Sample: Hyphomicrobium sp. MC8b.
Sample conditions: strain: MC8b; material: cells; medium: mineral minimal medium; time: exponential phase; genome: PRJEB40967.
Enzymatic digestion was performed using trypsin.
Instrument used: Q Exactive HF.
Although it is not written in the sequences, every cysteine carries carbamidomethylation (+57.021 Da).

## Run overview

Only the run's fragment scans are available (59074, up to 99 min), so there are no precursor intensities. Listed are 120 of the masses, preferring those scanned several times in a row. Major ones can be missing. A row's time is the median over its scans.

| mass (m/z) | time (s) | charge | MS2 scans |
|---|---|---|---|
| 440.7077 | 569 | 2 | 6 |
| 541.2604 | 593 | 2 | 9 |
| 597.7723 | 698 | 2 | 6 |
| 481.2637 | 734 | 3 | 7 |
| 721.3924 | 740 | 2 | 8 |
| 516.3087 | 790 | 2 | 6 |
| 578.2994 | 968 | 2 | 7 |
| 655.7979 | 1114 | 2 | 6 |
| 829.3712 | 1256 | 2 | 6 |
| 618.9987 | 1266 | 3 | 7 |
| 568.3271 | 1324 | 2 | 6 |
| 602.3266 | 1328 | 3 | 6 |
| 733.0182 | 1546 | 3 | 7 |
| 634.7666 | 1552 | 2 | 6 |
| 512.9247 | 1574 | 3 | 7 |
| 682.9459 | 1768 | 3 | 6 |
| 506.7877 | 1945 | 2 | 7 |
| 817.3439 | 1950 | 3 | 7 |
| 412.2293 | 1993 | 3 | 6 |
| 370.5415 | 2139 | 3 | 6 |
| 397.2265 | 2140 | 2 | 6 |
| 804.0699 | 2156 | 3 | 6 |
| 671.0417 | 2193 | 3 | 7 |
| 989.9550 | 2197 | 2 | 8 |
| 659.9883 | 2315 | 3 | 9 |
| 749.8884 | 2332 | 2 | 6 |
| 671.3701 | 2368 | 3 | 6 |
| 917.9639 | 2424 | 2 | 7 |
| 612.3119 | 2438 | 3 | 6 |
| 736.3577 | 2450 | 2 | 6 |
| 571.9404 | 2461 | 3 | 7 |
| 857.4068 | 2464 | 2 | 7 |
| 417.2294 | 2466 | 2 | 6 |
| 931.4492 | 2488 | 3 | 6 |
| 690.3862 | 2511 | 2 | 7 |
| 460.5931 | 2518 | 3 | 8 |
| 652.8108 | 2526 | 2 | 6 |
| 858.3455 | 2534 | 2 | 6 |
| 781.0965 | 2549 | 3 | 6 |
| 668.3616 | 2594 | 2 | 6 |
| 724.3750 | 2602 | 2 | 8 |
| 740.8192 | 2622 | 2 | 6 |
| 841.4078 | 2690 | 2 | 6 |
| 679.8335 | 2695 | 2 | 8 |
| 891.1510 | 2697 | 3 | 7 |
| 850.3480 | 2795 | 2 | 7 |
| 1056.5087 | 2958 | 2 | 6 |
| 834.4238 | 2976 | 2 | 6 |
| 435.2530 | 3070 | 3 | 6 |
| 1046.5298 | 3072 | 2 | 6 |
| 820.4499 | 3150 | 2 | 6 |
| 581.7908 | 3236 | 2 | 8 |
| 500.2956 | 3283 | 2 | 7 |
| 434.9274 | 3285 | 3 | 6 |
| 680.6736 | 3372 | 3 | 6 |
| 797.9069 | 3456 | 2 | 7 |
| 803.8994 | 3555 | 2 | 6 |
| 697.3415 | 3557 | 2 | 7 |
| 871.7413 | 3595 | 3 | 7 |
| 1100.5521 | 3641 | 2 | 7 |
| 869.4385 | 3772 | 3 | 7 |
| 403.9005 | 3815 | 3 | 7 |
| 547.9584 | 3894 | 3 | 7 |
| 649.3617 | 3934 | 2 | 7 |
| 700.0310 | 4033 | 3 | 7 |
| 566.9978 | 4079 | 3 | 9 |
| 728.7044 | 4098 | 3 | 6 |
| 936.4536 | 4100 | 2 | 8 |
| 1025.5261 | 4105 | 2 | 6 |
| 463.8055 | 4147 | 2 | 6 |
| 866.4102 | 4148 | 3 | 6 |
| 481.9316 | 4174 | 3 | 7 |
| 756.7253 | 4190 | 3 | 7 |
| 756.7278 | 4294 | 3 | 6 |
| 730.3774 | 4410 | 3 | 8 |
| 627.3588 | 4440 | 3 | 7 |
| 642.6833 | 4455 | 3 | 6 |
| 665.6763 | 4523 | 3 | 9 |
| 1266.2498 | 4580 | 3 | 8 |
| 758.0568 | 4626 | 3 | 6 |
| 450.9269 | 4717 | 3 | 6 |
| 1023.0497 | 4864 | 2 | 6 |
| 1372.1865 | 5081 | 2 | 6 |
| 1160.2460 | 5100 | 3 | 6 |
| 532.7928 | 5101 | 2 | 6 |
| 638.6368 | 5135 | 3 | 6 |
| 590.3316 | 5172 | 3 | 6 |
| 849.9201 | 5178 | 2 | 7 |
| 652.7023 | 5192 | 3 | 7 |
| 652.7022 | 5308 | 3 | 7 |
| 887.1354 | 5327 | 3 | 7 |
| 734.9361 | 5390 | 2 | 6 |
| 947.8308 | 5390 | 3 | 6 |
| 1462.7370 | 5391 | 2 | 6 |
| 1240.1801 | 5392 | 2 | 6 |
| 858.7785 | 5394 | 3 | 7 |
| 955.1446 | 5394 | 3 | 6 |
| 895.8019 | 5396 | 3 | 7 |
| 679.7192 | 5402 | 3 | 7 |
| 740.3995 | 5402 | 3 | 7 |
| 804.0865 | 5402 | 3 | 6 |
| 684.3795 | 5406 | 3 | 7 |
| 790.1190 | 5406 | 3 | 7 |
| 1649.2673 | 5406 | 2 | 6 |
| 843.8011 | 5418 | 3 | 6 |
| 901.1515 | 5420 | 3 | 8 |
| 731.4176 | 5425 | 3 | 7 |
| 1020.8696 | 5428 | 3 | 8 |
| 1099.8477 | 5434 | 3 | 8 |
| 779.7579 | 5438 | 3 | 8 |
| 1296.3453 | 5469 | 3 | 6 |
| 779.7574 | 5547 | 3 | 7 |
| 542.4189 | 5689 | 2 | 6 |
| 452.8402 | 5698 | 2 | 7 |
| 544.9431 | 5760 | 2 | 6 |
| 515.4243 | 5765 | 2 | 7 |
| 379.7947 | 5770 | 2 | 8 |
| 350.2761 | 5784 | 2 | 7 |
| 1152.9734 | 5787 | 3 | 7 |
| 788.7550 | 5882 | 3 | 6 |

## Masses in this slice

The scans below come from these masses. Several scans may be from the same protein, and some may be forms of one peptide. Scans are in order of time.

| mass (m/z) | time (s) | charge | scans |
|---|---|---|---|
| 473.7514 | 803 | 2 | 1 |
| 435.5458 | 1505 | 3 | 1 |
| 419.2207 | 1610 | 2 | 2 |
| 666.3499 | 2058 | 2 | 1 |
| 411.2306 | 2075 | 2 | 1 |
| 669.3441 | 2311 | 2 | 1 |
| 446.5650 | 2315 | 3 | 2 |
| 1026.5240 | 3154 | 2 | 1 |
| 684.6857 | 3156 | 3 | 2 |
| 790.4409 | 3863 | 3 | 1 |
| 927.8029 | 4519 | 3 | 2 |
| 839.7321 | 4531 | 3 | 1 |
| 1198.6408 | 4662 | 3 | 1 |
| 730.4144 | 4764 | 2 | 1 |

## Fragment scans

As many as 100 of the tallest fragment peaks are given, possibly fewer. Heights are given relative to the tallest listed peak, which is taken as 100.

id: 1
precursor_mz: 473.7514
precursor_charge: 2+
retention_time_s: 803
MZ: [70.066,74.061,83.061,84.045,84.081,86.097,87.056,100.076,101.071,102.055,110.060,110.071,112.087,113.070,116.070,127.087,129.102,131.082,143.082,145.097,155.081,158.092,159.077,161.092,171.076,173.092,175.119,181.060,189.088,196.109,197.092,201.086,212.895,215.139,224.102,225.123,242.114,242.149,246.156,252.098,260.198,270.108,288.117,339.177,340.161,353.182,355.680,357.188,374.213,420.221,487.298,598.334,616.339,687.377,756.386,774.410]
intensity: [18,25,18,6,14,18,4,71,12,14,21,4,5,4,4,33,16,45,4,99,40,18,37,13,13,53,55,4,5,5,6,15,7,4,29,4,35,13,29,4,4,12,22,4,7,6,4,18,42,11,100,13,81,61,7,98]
Peptide candidates:
1. ATSAELQAR (confidence 99%)
Source protein: a variant or close relative of 4-aminobutyrate aminotransferase apoenzyme (SAMN04488557_1914, A0A1I7NF60, Hyphomicrobium facile)
Assigned peaks: 74.06 [immonium T]; 84.05 [immonium E-H2O]; 86.10 [immonium L/I]; 101.07 [immonium Q]; 102.06 [immonium E]; 112.09 [immonium R-NH3]; 131.08 [internal SA-CO]; 145.10 [a2]; 155.08 [b2-H2O]; 158.09 [y1-NH3]; 159.08 [internal SA]; 161.09 [internal TS-CO]; 171.08 [internal TS-H2O]; 173.09 [b2]; 175.12 [y1]; 189.09 [internal TS]; 201.09 [internal AE]; 242.11 [b3-H2O]; 242.15 [internal LQ]; 246.16 [y2]; 270.11 [internal SAE-H2O]; 288.12 [internal SAE]; 357.19 [y3-NH3]; 374.21 [y3]; 487.30 [y4]; 598.33 [y5-H2O]; 616.34 [y5]; 687.38 [y6]; 774.41 [y7]

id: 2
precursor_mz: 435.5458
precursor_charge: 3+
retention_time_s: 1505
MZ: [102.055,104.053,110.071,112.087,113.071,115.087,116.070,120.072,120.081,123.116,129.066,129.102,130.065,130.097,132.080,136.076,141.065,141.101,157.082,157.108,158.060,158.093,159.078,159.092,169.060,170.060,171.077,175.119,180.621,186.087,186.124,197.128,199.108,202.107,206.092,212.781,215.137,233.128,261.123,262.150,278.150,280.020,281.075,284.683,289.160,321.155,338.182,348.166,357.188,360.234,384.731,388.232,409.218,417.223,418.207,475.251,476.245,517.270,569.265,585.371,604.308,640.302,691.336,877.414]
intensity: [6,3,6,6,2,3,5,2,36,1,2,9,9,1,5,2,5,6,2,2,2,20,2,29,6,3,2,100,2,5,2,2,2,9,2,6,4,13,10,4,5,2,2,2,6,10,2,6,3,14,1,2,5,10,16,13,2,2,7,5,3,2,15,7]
Peptide candidates:
1. NAEIWSEDGKR (confidence 98%)
Source protein: 4-aminobutyrate aminotransferase apoenzyme (SAMN04488557_1914, A0A1I7NF60, Hyphomicrobium facile)
Assigned peaks: 102.06 [immonium E]; 112.09 [immonium R-NH3]; 157.11 [y1-H2O]; 158.09 [a2]; 159.09 [immonium W]; 169.06 [b2-NH3]; 175.12 [y1]; 180.62 [y3++]; 186.09 [b2]; 186.12 [internal GK]; 360.23 [y3]; 604.31 [y5]; 691.34 [y6]; 877.41 [y7]

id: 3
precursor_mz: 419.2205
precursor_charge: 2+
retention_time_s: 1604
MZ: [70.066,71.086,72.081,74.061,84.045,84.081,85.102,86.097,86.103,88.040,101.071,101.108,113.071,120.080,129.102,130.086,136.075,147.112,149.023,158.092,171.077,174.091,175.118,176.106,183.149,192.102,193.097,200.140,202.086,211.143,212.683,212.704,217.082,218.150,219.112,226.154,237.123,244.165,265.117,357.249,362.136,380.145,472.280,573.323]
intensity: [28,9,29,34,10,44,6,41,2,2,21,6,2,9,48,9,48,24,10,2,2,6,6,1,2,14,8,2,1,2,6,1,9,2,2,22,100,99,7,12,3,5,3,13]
Peptide candidates:
1. TYTDLPK (confidence 99%)
Source protein: Inorganic pyrophosphatase (ppa, N0B9G5, Hyphomicrobium denitrificans)
Assigned peaks: 70.07 [immonium P]; 74.06 [a1]; 84.08 [immonium K-NH3]; 86.10 [immonium L/I]; 88.04 [immonium D]; 101.11 [immonium K]; 129.10 [y1-H2O]; 130.09 [y1-NH3]; 136.08 [immonium Y]; 147.11 [y1]; 183.15 [internal LP-CO]; 211.14 [internal LP]; 217.08 [internal TD]; 226.15 [y2-H2O]; 237.12 [a2]; 244.17 [y2]; 265.12 [b2]; 357.25 [y3]; 362.14 [internal YTD-H2O]; 380.15 [internal YTD]; 472.28 [y4]; 573.32 [y5]

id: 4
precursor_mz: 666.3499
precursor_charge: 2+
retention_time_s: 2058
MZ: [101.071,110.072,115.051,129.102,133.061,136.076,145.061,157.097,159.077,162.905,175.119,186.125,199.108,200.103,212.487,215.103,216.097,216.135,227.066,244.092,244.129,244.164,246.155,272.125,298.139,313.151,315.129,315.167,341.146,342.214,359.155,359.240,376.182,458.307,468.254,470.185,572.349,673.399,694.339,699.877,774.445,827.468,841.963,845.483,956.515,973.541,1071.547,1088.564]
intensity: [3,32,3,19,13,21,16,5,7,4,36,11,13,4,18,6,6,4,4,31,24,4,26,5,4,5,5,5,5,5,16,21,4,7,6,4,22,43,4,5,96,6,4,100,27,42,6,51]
Peptide candidates: unidentified

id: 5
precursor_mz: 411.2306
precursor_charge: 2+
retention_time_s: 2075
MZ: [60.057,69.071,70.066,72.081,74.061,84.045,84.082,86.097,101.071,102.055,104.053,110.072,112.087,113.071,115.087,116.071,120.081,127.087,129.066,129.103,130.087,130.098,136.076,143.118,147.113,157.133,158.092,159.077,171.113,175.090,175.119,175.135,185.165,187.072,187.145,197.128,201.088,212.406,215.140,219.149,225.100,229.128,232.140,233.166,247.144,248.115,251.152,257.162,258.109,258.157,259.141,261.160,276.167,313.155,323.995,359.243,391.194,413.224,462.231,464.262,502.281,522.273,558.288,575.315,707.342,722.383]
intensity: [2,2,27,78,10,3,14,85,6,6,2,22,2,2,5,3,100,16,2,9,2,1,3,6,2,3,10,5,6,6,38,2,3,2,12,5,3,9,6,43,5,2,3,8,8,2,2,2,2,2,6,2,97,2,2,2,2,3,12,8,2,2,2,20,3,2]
Peptide candidates:
1. VFLADTR (confidence 90%)
Source protein: Uncharacterized protein (SAMN04488557_0006, A0A1I7MTE8, Hyphomicrobium facile)
Assigned peaks: 72.08 [immonium V]; 74.06 [immonium T]; 86.10 [immonium L/I]; 112.09 [immonium R-NH3]; 120.08 [immonium F]; 158.09 [y1-NH3]; 159.08 [internal AD-CO]; 175.12 [y1]; 187.07 [internal AD]; 219.15 [a2]; 233.17 [internal FL-CO]; 247.14 [b2]; 258.16 [y2-H2O]; 259.14 [y2-NH3]; 261.16 [internal FL]; 276.17 [y2]; 391.19 [y3]; 462.23 [y4]; 558.29 [y5-NH3]; 575.32 [y5]; 722.38 [y6]

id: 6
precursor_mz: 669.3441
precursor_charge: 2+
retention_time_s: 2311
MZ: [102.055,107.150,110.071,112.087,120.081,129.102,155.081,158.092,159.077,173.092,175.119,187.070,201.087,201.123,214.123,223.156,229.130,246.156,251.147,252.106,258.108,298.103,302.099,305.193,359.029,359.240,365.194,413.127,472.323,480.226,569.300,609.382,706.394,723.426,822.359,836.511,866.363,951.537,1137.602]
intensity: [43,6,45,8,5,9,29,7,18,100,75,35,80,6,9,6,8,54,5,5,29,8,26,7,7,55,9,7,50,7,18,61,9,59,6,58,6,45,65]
Peptide candidates:
1. AEGEDLNHIIAR (confidence 99%)
Assigned peaks: 102.06 [immonium E]; 110.07 [immonium H]; 112.09 [immonium R-NH3]; 158.09 [y1-NH3]; 159.08 [internal EG-CO]; 173.09 [a2]; 175.12 [y1]; 187.07 [internal EG]; 201.09 [b2]; 229.13 [y2-NH3]; 246.16 [y2]; 258.11 [b3]; 302.10 [internal GED]; 359.24 [y3]; 365.19 [internal LNH]; 472.32 [y4]; 569.30 [y10++]; 609.38 [y5]; 706.39 [y6-NH3]; 723.43 [y6]; 836.51 [y7]; 866.36 [b8]; 951.54 [y8]; 1137.60 [y10]

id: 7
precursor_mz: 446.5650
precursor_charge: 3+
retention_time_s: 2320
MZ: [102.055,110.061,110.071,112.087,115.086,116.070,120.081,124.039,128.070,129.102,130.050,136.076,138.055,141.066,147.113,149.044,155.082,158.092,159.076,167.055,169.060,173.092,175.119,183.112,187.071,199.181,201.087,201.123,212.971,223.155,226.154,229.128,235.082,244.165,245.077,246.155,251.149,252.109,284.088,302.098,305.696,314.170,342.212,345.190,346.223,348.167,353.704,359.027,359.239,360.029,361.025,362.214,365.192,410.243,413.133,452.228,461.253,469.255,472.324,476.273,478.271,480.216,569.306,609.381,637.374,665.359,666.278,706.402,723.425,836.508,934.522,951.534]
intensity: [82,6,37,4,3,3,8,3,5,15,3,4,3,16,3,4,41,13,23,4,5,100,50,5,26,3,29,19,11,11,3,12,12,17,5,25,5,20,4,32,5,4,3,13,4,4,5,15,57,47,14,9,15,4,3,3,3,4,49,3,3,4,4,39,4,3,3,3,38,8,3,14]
The same neutral mass as scan 6, in a different charge state and at about the same time. Recurring here: that scan's y2, y3, y4, y5, y6, y7, y8 and y10++.
Peptide candidates:
1. AEGEDLNHIIAR (confidence 99%)
Assigned peaks: 102.06 [immonium E]; 110.07 [immonium H]; 112.09 [immonium R-NH3]; 158.09 [y1-NH3]; 159.08 [internal EG-CO]; 169.06 [internal EG-H2O]; 173.09 [a2]; 175.12 [y1]; 187.07 [internal EG]; 201.09 [b2]; 223.16 [internal HI-CO]; 229.13 [y2-NH3]; 245.08 [internal ED]; 246.16 [y2]; 251.15 [internal HI]; 252.11 [internal NH]; 284.09 [internal GED-H2O]; 302.10 [internal GED]; 342.21 [y3-NH3]; 353.70 [y6-NH3++]; 359.24 [y3]; 362.21 [y6++]; 365.19 [internal LNH]; 410.24 [y7-NH3++]; 472.32 [y4]; 476.27 [y8++]; 480.22 [internal DLNH]; 569.31 [y10++]; 609.38 [y5]; 706.40 [y6-NH3]; 723.43 [y6]; 836.51 [y7]; 951.53 [y8]

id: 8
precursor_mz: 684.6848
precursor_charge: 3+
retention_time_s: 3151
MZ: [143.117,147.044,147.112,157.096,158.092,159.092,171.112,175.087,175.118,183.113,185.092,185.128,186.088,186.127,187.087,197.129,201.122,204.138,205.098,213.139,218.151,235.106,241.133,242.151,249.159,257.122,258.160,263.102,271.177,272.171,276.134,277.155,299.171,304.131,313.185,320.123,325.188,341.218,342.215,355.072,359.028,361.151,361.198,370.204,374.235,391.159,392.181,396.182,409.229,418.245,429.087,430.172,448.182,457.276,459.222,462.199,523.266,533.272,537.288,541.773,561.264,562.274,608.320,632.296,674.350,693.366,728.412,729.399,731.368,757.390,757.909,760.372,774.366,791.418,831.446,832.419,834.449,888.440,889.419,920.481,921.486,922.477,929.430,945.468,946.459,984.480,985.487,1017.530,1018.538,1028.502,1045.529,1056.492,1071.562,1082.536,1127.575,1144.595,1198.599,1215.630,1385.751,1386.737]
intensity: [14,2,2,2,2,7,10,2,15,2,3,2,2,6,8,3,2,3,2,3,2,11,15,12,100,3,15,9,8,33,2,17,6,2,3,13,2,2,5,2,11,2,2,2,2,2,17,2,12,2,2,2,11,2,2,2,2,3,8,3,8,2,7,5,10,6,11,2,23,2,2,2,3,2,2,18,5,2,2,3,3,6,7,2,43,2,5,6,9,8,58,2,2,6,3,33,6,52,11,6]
Peptide candidates:
1. YIDFGAGIAVVNTGHQHPR (confidence 99%)
Source protein: 4-aminobutyrate aminotransferase apoenzyme (SAMN04488557_1914, A0A1I7NF60, Hyphomicrobium facile)
Assigned peaks: 143.12 [internal GI-CO]; 158.09 [y1-NH3]; 171.11 [internal GI]; 175.12 [y1]; 185.13 [internal IA]; 186.09 [internal GAG]; 205.10 [internal FG]; 235.11 [internal DF-CO]; 242.15 [internal AGI]; 249.16 [a2]; 263.10 [internal DF]; 272.17 [y2]; 276.13 [internal FGA]; 277.16 [b2]; 299.17 [internal GAGI]; 313.19 [internal VVN]; 320.12 [internal DFG]; 341.22 [internal GIAV]; 391.16 [internal DFGA]; 392.18 [b3]; 409.23 [y3]; 523.27 [y9++]; 537.29 [y4]; 608.32 [y11++]; 674.35 [y5]; 693.37 [y13++]; 731.37 [y6]; 832.42 [y7]; 929.43 [y8-NH3]; 946.46 [y8]; 1028.50 [y9-NH3]; 1045.53 [y9]; 1127.58 [y10-NH3]; 1144.60 [y10]; 1198.60 [y11-NH3]; 1215.63 [y11]

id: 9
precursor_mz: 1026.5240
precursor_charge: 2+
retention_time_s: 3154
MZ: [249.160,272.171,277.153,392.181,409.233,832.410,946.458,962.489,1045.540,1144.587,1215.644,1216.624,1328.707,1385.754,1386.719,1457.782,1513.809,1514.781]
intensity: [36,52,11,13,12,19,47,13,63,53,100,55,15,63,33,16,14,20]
Same neutral mass as scan 8, in a different charge state and at about the same time. Shared peaks include scan 8's b3, y2, y3, y7, y8, y9, y10 and y11.
Peptide candidates:
1. YIDFGAGIAVVNTGHQHPR (confidence 99%)
Source protein: 4-aminobutyrate aminotransferase apoenzyme (SAMN04488557_1914, A0A1I7NF60, Hyphomicrobium facile)
Assigned peaks: 249.16 [a2]; 272.17 [y2]; 277.15 [b2]; 392.18 [b3]; 409.23 [y3]; 832.41 [y7]; 946.46 [y8]; 1045.54 [y9]; 1144.59 [y10]; 1215.64 [y11]; 1328.71 [y12]; 1385.75 [y13]; 1513.81 [y15]

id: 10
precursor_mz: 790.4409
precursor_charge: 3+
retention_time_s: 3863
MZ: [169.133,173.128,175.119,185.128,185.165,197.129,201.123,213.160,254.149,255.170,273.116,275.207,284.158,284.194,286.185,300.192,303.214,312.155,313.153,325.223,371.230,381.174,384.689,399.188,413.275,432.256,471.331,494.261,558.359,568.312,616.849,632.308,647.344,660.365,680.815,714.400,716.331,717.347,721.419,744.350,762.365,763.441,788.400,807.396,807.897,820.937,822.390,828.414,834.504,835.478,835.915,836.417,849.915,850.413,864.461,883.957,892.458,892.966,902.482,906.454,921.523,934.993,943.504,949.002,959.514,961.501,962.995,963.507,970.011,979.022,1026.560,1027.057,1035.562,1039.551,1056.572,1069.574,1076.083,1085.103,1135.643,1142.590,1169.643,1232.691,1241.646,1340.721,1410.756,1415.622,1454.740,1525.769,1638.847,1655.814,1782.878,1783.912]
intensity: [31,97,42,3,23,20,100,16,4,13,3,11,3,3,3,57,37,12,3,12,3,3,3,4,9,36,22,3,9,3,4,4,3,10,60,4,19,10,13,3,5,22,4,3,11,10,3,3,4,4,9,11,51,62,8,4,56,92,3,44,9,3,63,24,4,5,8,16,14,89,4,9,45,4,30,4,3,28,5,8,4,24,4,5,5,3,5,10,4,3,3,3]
Peptide candidates:
1. SIVIATGSDVTRLPGIEIDEKR (confidence 99%)
Assigned peaks: 173.13 [a2]; 175.12 [y1]; 185.13 [internal IA]; 185.17 [internal IV-CO]; 201.12 [b2]; 213.16 [internal IV]; 286.19 [y2-NH3]; 300.19 [b3]; 303.21 [y2]; 413.28 [b4]; 432.26 [y3]; 660.37 [y5]; 763.44 [y13++]; 864.46 [y15++]; 892.97 [y16++]; 902.48 [y7]; 934.99 [y17-NH3++]; 943.50 [b10]; 959.51 [y8]; 970.01 [y18-H2O++]; 979.02 [y18++]; 1027.06 [y19-NH3++]; 1035.56 [y19++]; 1039.55 [y9-NH3]; 1056.57 [y9]; 1076.08 [y20-H2O++]; 1085.10 [y20++]; 1169.64 [y10]

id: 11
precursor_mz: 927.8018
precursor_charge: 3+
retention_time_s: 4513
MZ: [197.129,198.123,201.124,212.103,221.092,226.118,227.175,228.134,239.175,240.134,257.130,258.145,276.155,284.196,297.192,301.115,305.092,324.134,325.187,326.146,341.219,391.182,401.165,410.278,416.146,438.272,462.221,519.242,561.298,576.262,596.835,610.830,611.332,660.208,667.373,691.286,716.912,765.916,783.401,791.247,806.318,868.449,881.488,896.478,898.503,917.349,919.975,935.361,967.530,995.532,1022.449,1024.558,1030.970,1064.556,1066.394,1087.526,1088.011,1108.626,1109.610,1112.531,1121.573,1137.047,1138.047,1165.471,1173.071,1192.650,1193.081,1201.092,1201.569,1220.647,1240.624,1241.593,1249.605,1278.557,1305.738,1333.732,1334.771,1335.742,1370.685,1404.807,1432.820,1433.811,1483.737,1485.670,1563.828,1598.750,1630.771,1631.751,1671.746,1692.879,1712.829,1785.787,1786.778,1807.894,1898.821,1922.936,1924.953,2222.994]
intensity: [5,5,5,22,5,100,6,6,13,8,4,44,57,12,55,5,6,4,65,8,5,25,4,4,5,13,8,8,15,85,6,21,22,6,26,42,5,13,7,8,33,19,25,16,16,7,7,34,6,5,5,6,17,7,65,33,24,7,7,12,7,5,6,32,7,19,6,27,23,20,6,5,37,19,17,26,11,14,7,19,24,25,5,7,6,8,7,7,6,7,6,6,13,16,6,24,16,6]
Peptide candidates: unidentified

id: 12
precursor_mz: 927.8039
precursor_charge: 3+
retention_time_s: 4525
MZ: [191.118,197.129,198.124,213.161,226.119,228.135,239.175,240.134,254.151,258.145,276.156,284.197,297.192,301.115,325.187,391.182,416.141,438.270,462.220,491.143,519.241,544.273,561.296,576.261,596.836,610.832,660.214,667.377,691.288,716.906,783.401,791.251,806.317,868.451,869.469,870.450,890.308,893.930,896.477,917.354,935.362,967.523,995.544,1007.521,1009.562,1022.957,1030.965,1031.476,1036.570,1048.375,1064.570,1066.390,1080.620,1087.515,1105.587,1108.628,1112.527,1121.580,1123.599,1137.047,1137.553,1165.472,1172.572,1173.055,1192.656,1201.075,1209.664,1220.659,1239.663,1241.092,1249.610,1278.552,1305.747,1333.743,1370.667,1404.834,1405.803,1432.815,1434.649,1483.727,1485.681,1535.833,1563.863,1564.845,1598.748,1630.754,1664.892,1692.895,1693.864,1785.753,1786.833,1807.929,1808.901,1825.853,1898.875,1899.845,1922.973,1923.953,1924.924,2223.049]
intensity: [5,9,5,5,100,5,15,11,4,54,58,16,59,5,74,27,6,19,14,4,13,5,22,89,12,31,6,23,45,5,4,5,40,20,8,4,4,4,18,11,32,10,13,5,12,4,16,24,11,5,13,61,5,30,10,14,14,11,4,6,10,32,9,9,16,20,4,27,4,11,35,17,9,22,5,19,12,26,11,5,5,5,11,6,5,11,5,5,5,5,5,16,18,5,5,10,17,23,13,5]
Peptide candidates: unidentified

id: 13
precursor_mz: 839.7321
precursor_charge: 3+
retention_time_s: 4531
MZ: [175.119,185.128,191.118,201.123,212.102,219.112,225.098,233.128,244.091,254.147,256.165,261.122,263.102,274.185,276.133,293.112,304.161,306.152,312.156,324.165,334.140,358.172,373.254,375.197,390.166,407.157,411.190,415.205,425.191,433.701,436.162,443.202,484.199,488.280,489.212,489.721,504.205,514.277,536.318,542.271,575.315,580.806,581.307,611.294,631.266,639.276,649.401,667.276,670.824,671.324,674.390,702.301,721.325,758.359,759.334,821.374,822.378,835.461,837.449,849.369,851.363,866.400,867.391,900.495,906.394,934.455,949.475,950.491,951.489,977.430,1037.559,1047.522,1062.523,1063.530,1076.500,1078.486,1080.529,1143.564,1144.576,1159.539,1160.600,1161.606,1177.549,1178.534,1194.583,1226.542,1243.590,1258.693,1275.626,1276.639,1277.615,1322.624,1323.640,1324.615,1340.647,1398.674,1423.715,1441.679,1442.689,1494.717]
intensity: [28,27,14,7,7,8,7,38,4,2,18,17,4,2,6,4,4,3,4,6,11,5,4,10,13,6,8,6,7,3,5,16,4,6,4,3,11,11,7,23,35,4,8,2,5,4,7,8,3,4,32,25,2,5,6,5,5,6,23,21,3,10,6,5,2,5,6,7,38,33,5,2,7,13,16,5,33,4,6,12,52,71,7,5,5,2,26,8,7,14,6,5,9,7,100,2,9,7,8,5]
Peptide candidates:
1. AFSHVCFQVTPYENYVSLAER (confidence 99%)
Source protein: 4-aminobutyrate aminotransferase apoenzyme (SAMN04488557_1914, A0A1I7NF60, Hyphomicrobium facile)
Assigned peaks: 175.12 [y1]; 185.13 [internal LA]; 191.12 [a2]; 201.12 [internal VT]; 219.11 [b2]; 225.10 [internal SH]; 233.13 [internal PY-CO]; 244.09 [internal EN]; 261.12 [internal PY]; 276.13 [internal FQ]; 293.11 [internal YE]; 304.16 [y2]; 306.15 [internal SHV-H2O]; 324.17 [internal SHV]; 358.17 [y3-NH3]; 375.20 [y3]; 390.17 [internal PYE]; 407.16 [internal YEN]; 415.21 [a4]; 425.19 [b7++]; 436.16 [internal CFQ]; 443.20 [b4]; 484.20 [internal SHVC]; 488.28 [y4]; 489.21 [b8++]; 504.21 [internal PYEN]; 514.28 [a5]; 542.27 [b5]; 575.32 [y5]; 670.82 [y11++]; 671.32 [y11++ 13C]; 674.39 [y6]; 702.30 [b6]; 821.37 [a7]; 822.38 [a7 13C]; 837.45 [y7]; 849.37 [b7]; 934.46 [y8-NH3]; 951.49 [y8]; 977.43 [b8]; 1062.52 [y9-H2O]; 1076.50 [b9]; 1080.53 [y9]; 1159.54 [b10-H2O]; 1177.55 [b10]; 1243.59 [y10]; 1322.62 [y11-H2O]; 1340.65 [y11]; 1441.68 [y12]; 1442.69 [y12 13C]

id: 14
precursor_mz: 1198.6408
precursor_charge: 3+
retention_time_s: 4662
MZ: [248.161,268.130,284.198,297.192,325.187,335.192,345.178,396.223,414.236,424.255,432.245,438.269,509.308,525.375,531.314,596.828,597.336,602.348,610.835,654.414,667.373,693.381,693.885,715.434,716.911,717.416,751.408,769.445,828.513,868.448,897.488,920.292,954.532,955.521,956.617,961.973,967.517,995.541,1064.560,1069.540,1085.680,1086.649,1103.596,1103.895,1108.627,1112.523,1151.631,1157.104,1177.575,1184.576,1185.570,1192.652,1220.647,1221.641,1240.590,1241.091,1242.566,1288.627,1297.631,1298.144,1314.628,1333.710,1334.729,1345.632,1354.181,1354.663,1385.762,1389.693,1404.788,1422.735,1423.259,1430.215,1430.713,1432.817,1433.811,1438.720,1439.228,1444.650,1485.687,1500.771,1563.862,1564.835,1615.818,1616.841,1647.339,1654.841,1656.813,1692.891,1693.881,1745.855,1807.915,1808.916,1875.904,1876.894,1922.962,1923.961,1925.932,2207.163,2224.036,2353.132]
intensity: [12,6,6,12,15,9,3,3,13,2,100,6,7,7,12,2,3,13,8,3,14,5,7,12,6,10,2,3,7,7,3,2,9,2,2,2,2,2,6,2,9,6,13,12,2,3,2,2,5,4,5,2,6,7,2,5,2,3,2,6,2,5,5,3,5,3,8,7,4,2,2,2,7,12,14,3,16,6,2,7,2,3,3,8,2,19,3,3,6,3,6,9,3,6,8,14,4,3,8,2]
Peptide candidates:
1. AIVPGGIINCRPVGVLVMEDDGGGDEKIIAVPSSR at M+3 (confidence 75%)
Source protein: Inorganic pyrophosphatase (ppa, N0B9G5, Hyphomicrobium denitrificans), if the peptide is right
Assigned peaks: 284.20 [b3]; 438.27 [b5]; 693.38 [y14++]; 693.89 [b14-H2O++]; 995.54 [b10]; 1103.60 [b21++]; 1151.63 [b11]; 1220.65 [y24++]; 1385.76 [y14]; 1404.79 [b14]; 1422.74 [b28-H2O++]; 1500.77 [y15]; 1564.84 [b31-NH3++]; 1615.82 [y16]; 1875.90 [y18]; 1876.89 [y18 13C]

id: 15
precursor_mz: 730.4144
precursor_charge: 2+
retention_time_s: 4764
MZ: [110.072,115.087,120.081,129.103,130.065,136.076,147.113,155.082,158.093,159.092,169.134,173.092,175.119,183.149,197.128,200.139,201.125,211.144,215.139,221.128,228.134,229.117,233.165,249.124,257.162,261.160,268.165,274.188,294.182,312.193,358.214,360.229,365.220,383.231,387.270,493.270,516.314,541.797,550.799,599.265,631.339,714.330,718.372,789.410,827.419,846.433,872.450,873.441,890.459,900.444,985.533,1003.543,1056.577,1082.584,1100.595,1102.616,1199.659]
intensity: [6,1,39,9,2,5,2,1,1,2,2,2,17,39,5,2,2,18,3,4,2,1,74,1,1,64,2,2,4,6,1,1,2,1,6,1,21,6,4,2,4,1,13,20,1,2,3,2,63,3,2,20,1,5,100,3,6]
Peptide candidates:
1. FLVPLTASDELVR (confidence 99%)
Source protein: 4-aminobutyrate aminotransferase apoenzyme (SAMN04488557_1914, A0A1I7NF60, Hyphomicrobium facile)
Assigned peaks: 120.08 [immonium F]; 155.08 [internal TA-H2O]; 158.09 [y1-NH3]; 169.13 [internal VP-CO]; 173.09 [internal TA]; 175.12 [y1]; 183.15 [internal PL-CO]; 197.13 [internal VP]; 211.14 [internal PL]; 215.14 [internal LT]; 233.17 [a2]; 257.16 [y2-NH3]; 261.16 [b2]; 274.19 [y2]; 294.18 [internal PLT-H2O]; 312.19 [internal PLT]; 360.23 [b3]; 383.23 [internal PLTA]; 387.27 [y3]; 493.27 [y9-H2O++]; 516.31 [y4]; 541.80 [y10-H2O++]; 550.80 [y10++]; 631.34 [y5]; 718.37 [y6]; 789.41 [y7]; 872.45 [y8-H2O]; 890.46 [y8]; 985.53 [y9-H2O]; 1003.54 [y9]; 1082.58 [y10-H2O]; 1100.60 [y10]; 1199.66 [y11]

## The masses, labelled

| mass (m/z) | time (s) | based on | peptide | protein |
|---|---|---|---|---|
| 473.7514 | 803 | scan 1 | ATSAELQAR | a variant or close relative of 4-aminobutyrate aminotransferase apoenzyme (A0A1I7NF60) |
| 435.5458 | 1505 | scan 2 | NAEIWSEDGKR | 4-aminobutyrate aminotransferase apoenzyme (A0A1I7NF60) |
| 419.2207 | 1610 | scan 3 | TYTDLPK | ppa |
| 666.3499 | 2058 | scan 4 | unassigned | - |
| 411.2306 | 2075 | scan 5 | VFLADTR | Uncharacterized protein (A0A1I7MTE8) |
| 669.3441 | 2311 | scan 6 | AEGEDLNHIIAR | - |
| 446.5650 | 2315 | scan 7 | AEGEDLNHIIAR | - |
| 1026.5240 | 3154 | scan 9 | YIDFGAGIAVVNTGHQHPR | 4-aminobutyrate aminotransferase apoenzyme (A0A1I7NF60) |
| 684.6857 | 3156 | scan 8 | YIDFGAGIAVVNTGHQHPR | 4-aminobutyrate aminotransferase apoenzyme (A0A1I7NF60) |
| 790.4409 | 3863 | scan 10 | SIVIATGSDVTRLPGIEIDEKR | - |
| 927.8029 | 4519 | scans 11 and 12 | unassigned | - |
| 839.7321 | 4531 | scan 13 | AFSHVCFQVTPYENYVSLAER | 4-aminobutyrate aminotransferase apoenzyme (A0A1I7NF60) |
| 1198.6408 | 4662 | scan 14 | AIVPGGIINCRPVGVLVMEDDGGGDEKIIAVPSSR at M+3 (uncertain) | ppa, if the peptide is right |
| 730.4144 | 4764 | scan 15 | FLVPLTASDELVR | 4-aminobutyrate aminotransferase apoenzyme (A0A1I7NF60) |

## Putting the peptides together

- Scans 1, 2, 8, 9, 13 and 15: 5 peptides of 4-aminobutyrate aminotransferase apoenzyme (SAMN04488557_1914, A0A1I7NF60, Hyphomicrobium facile) or of its close relatives.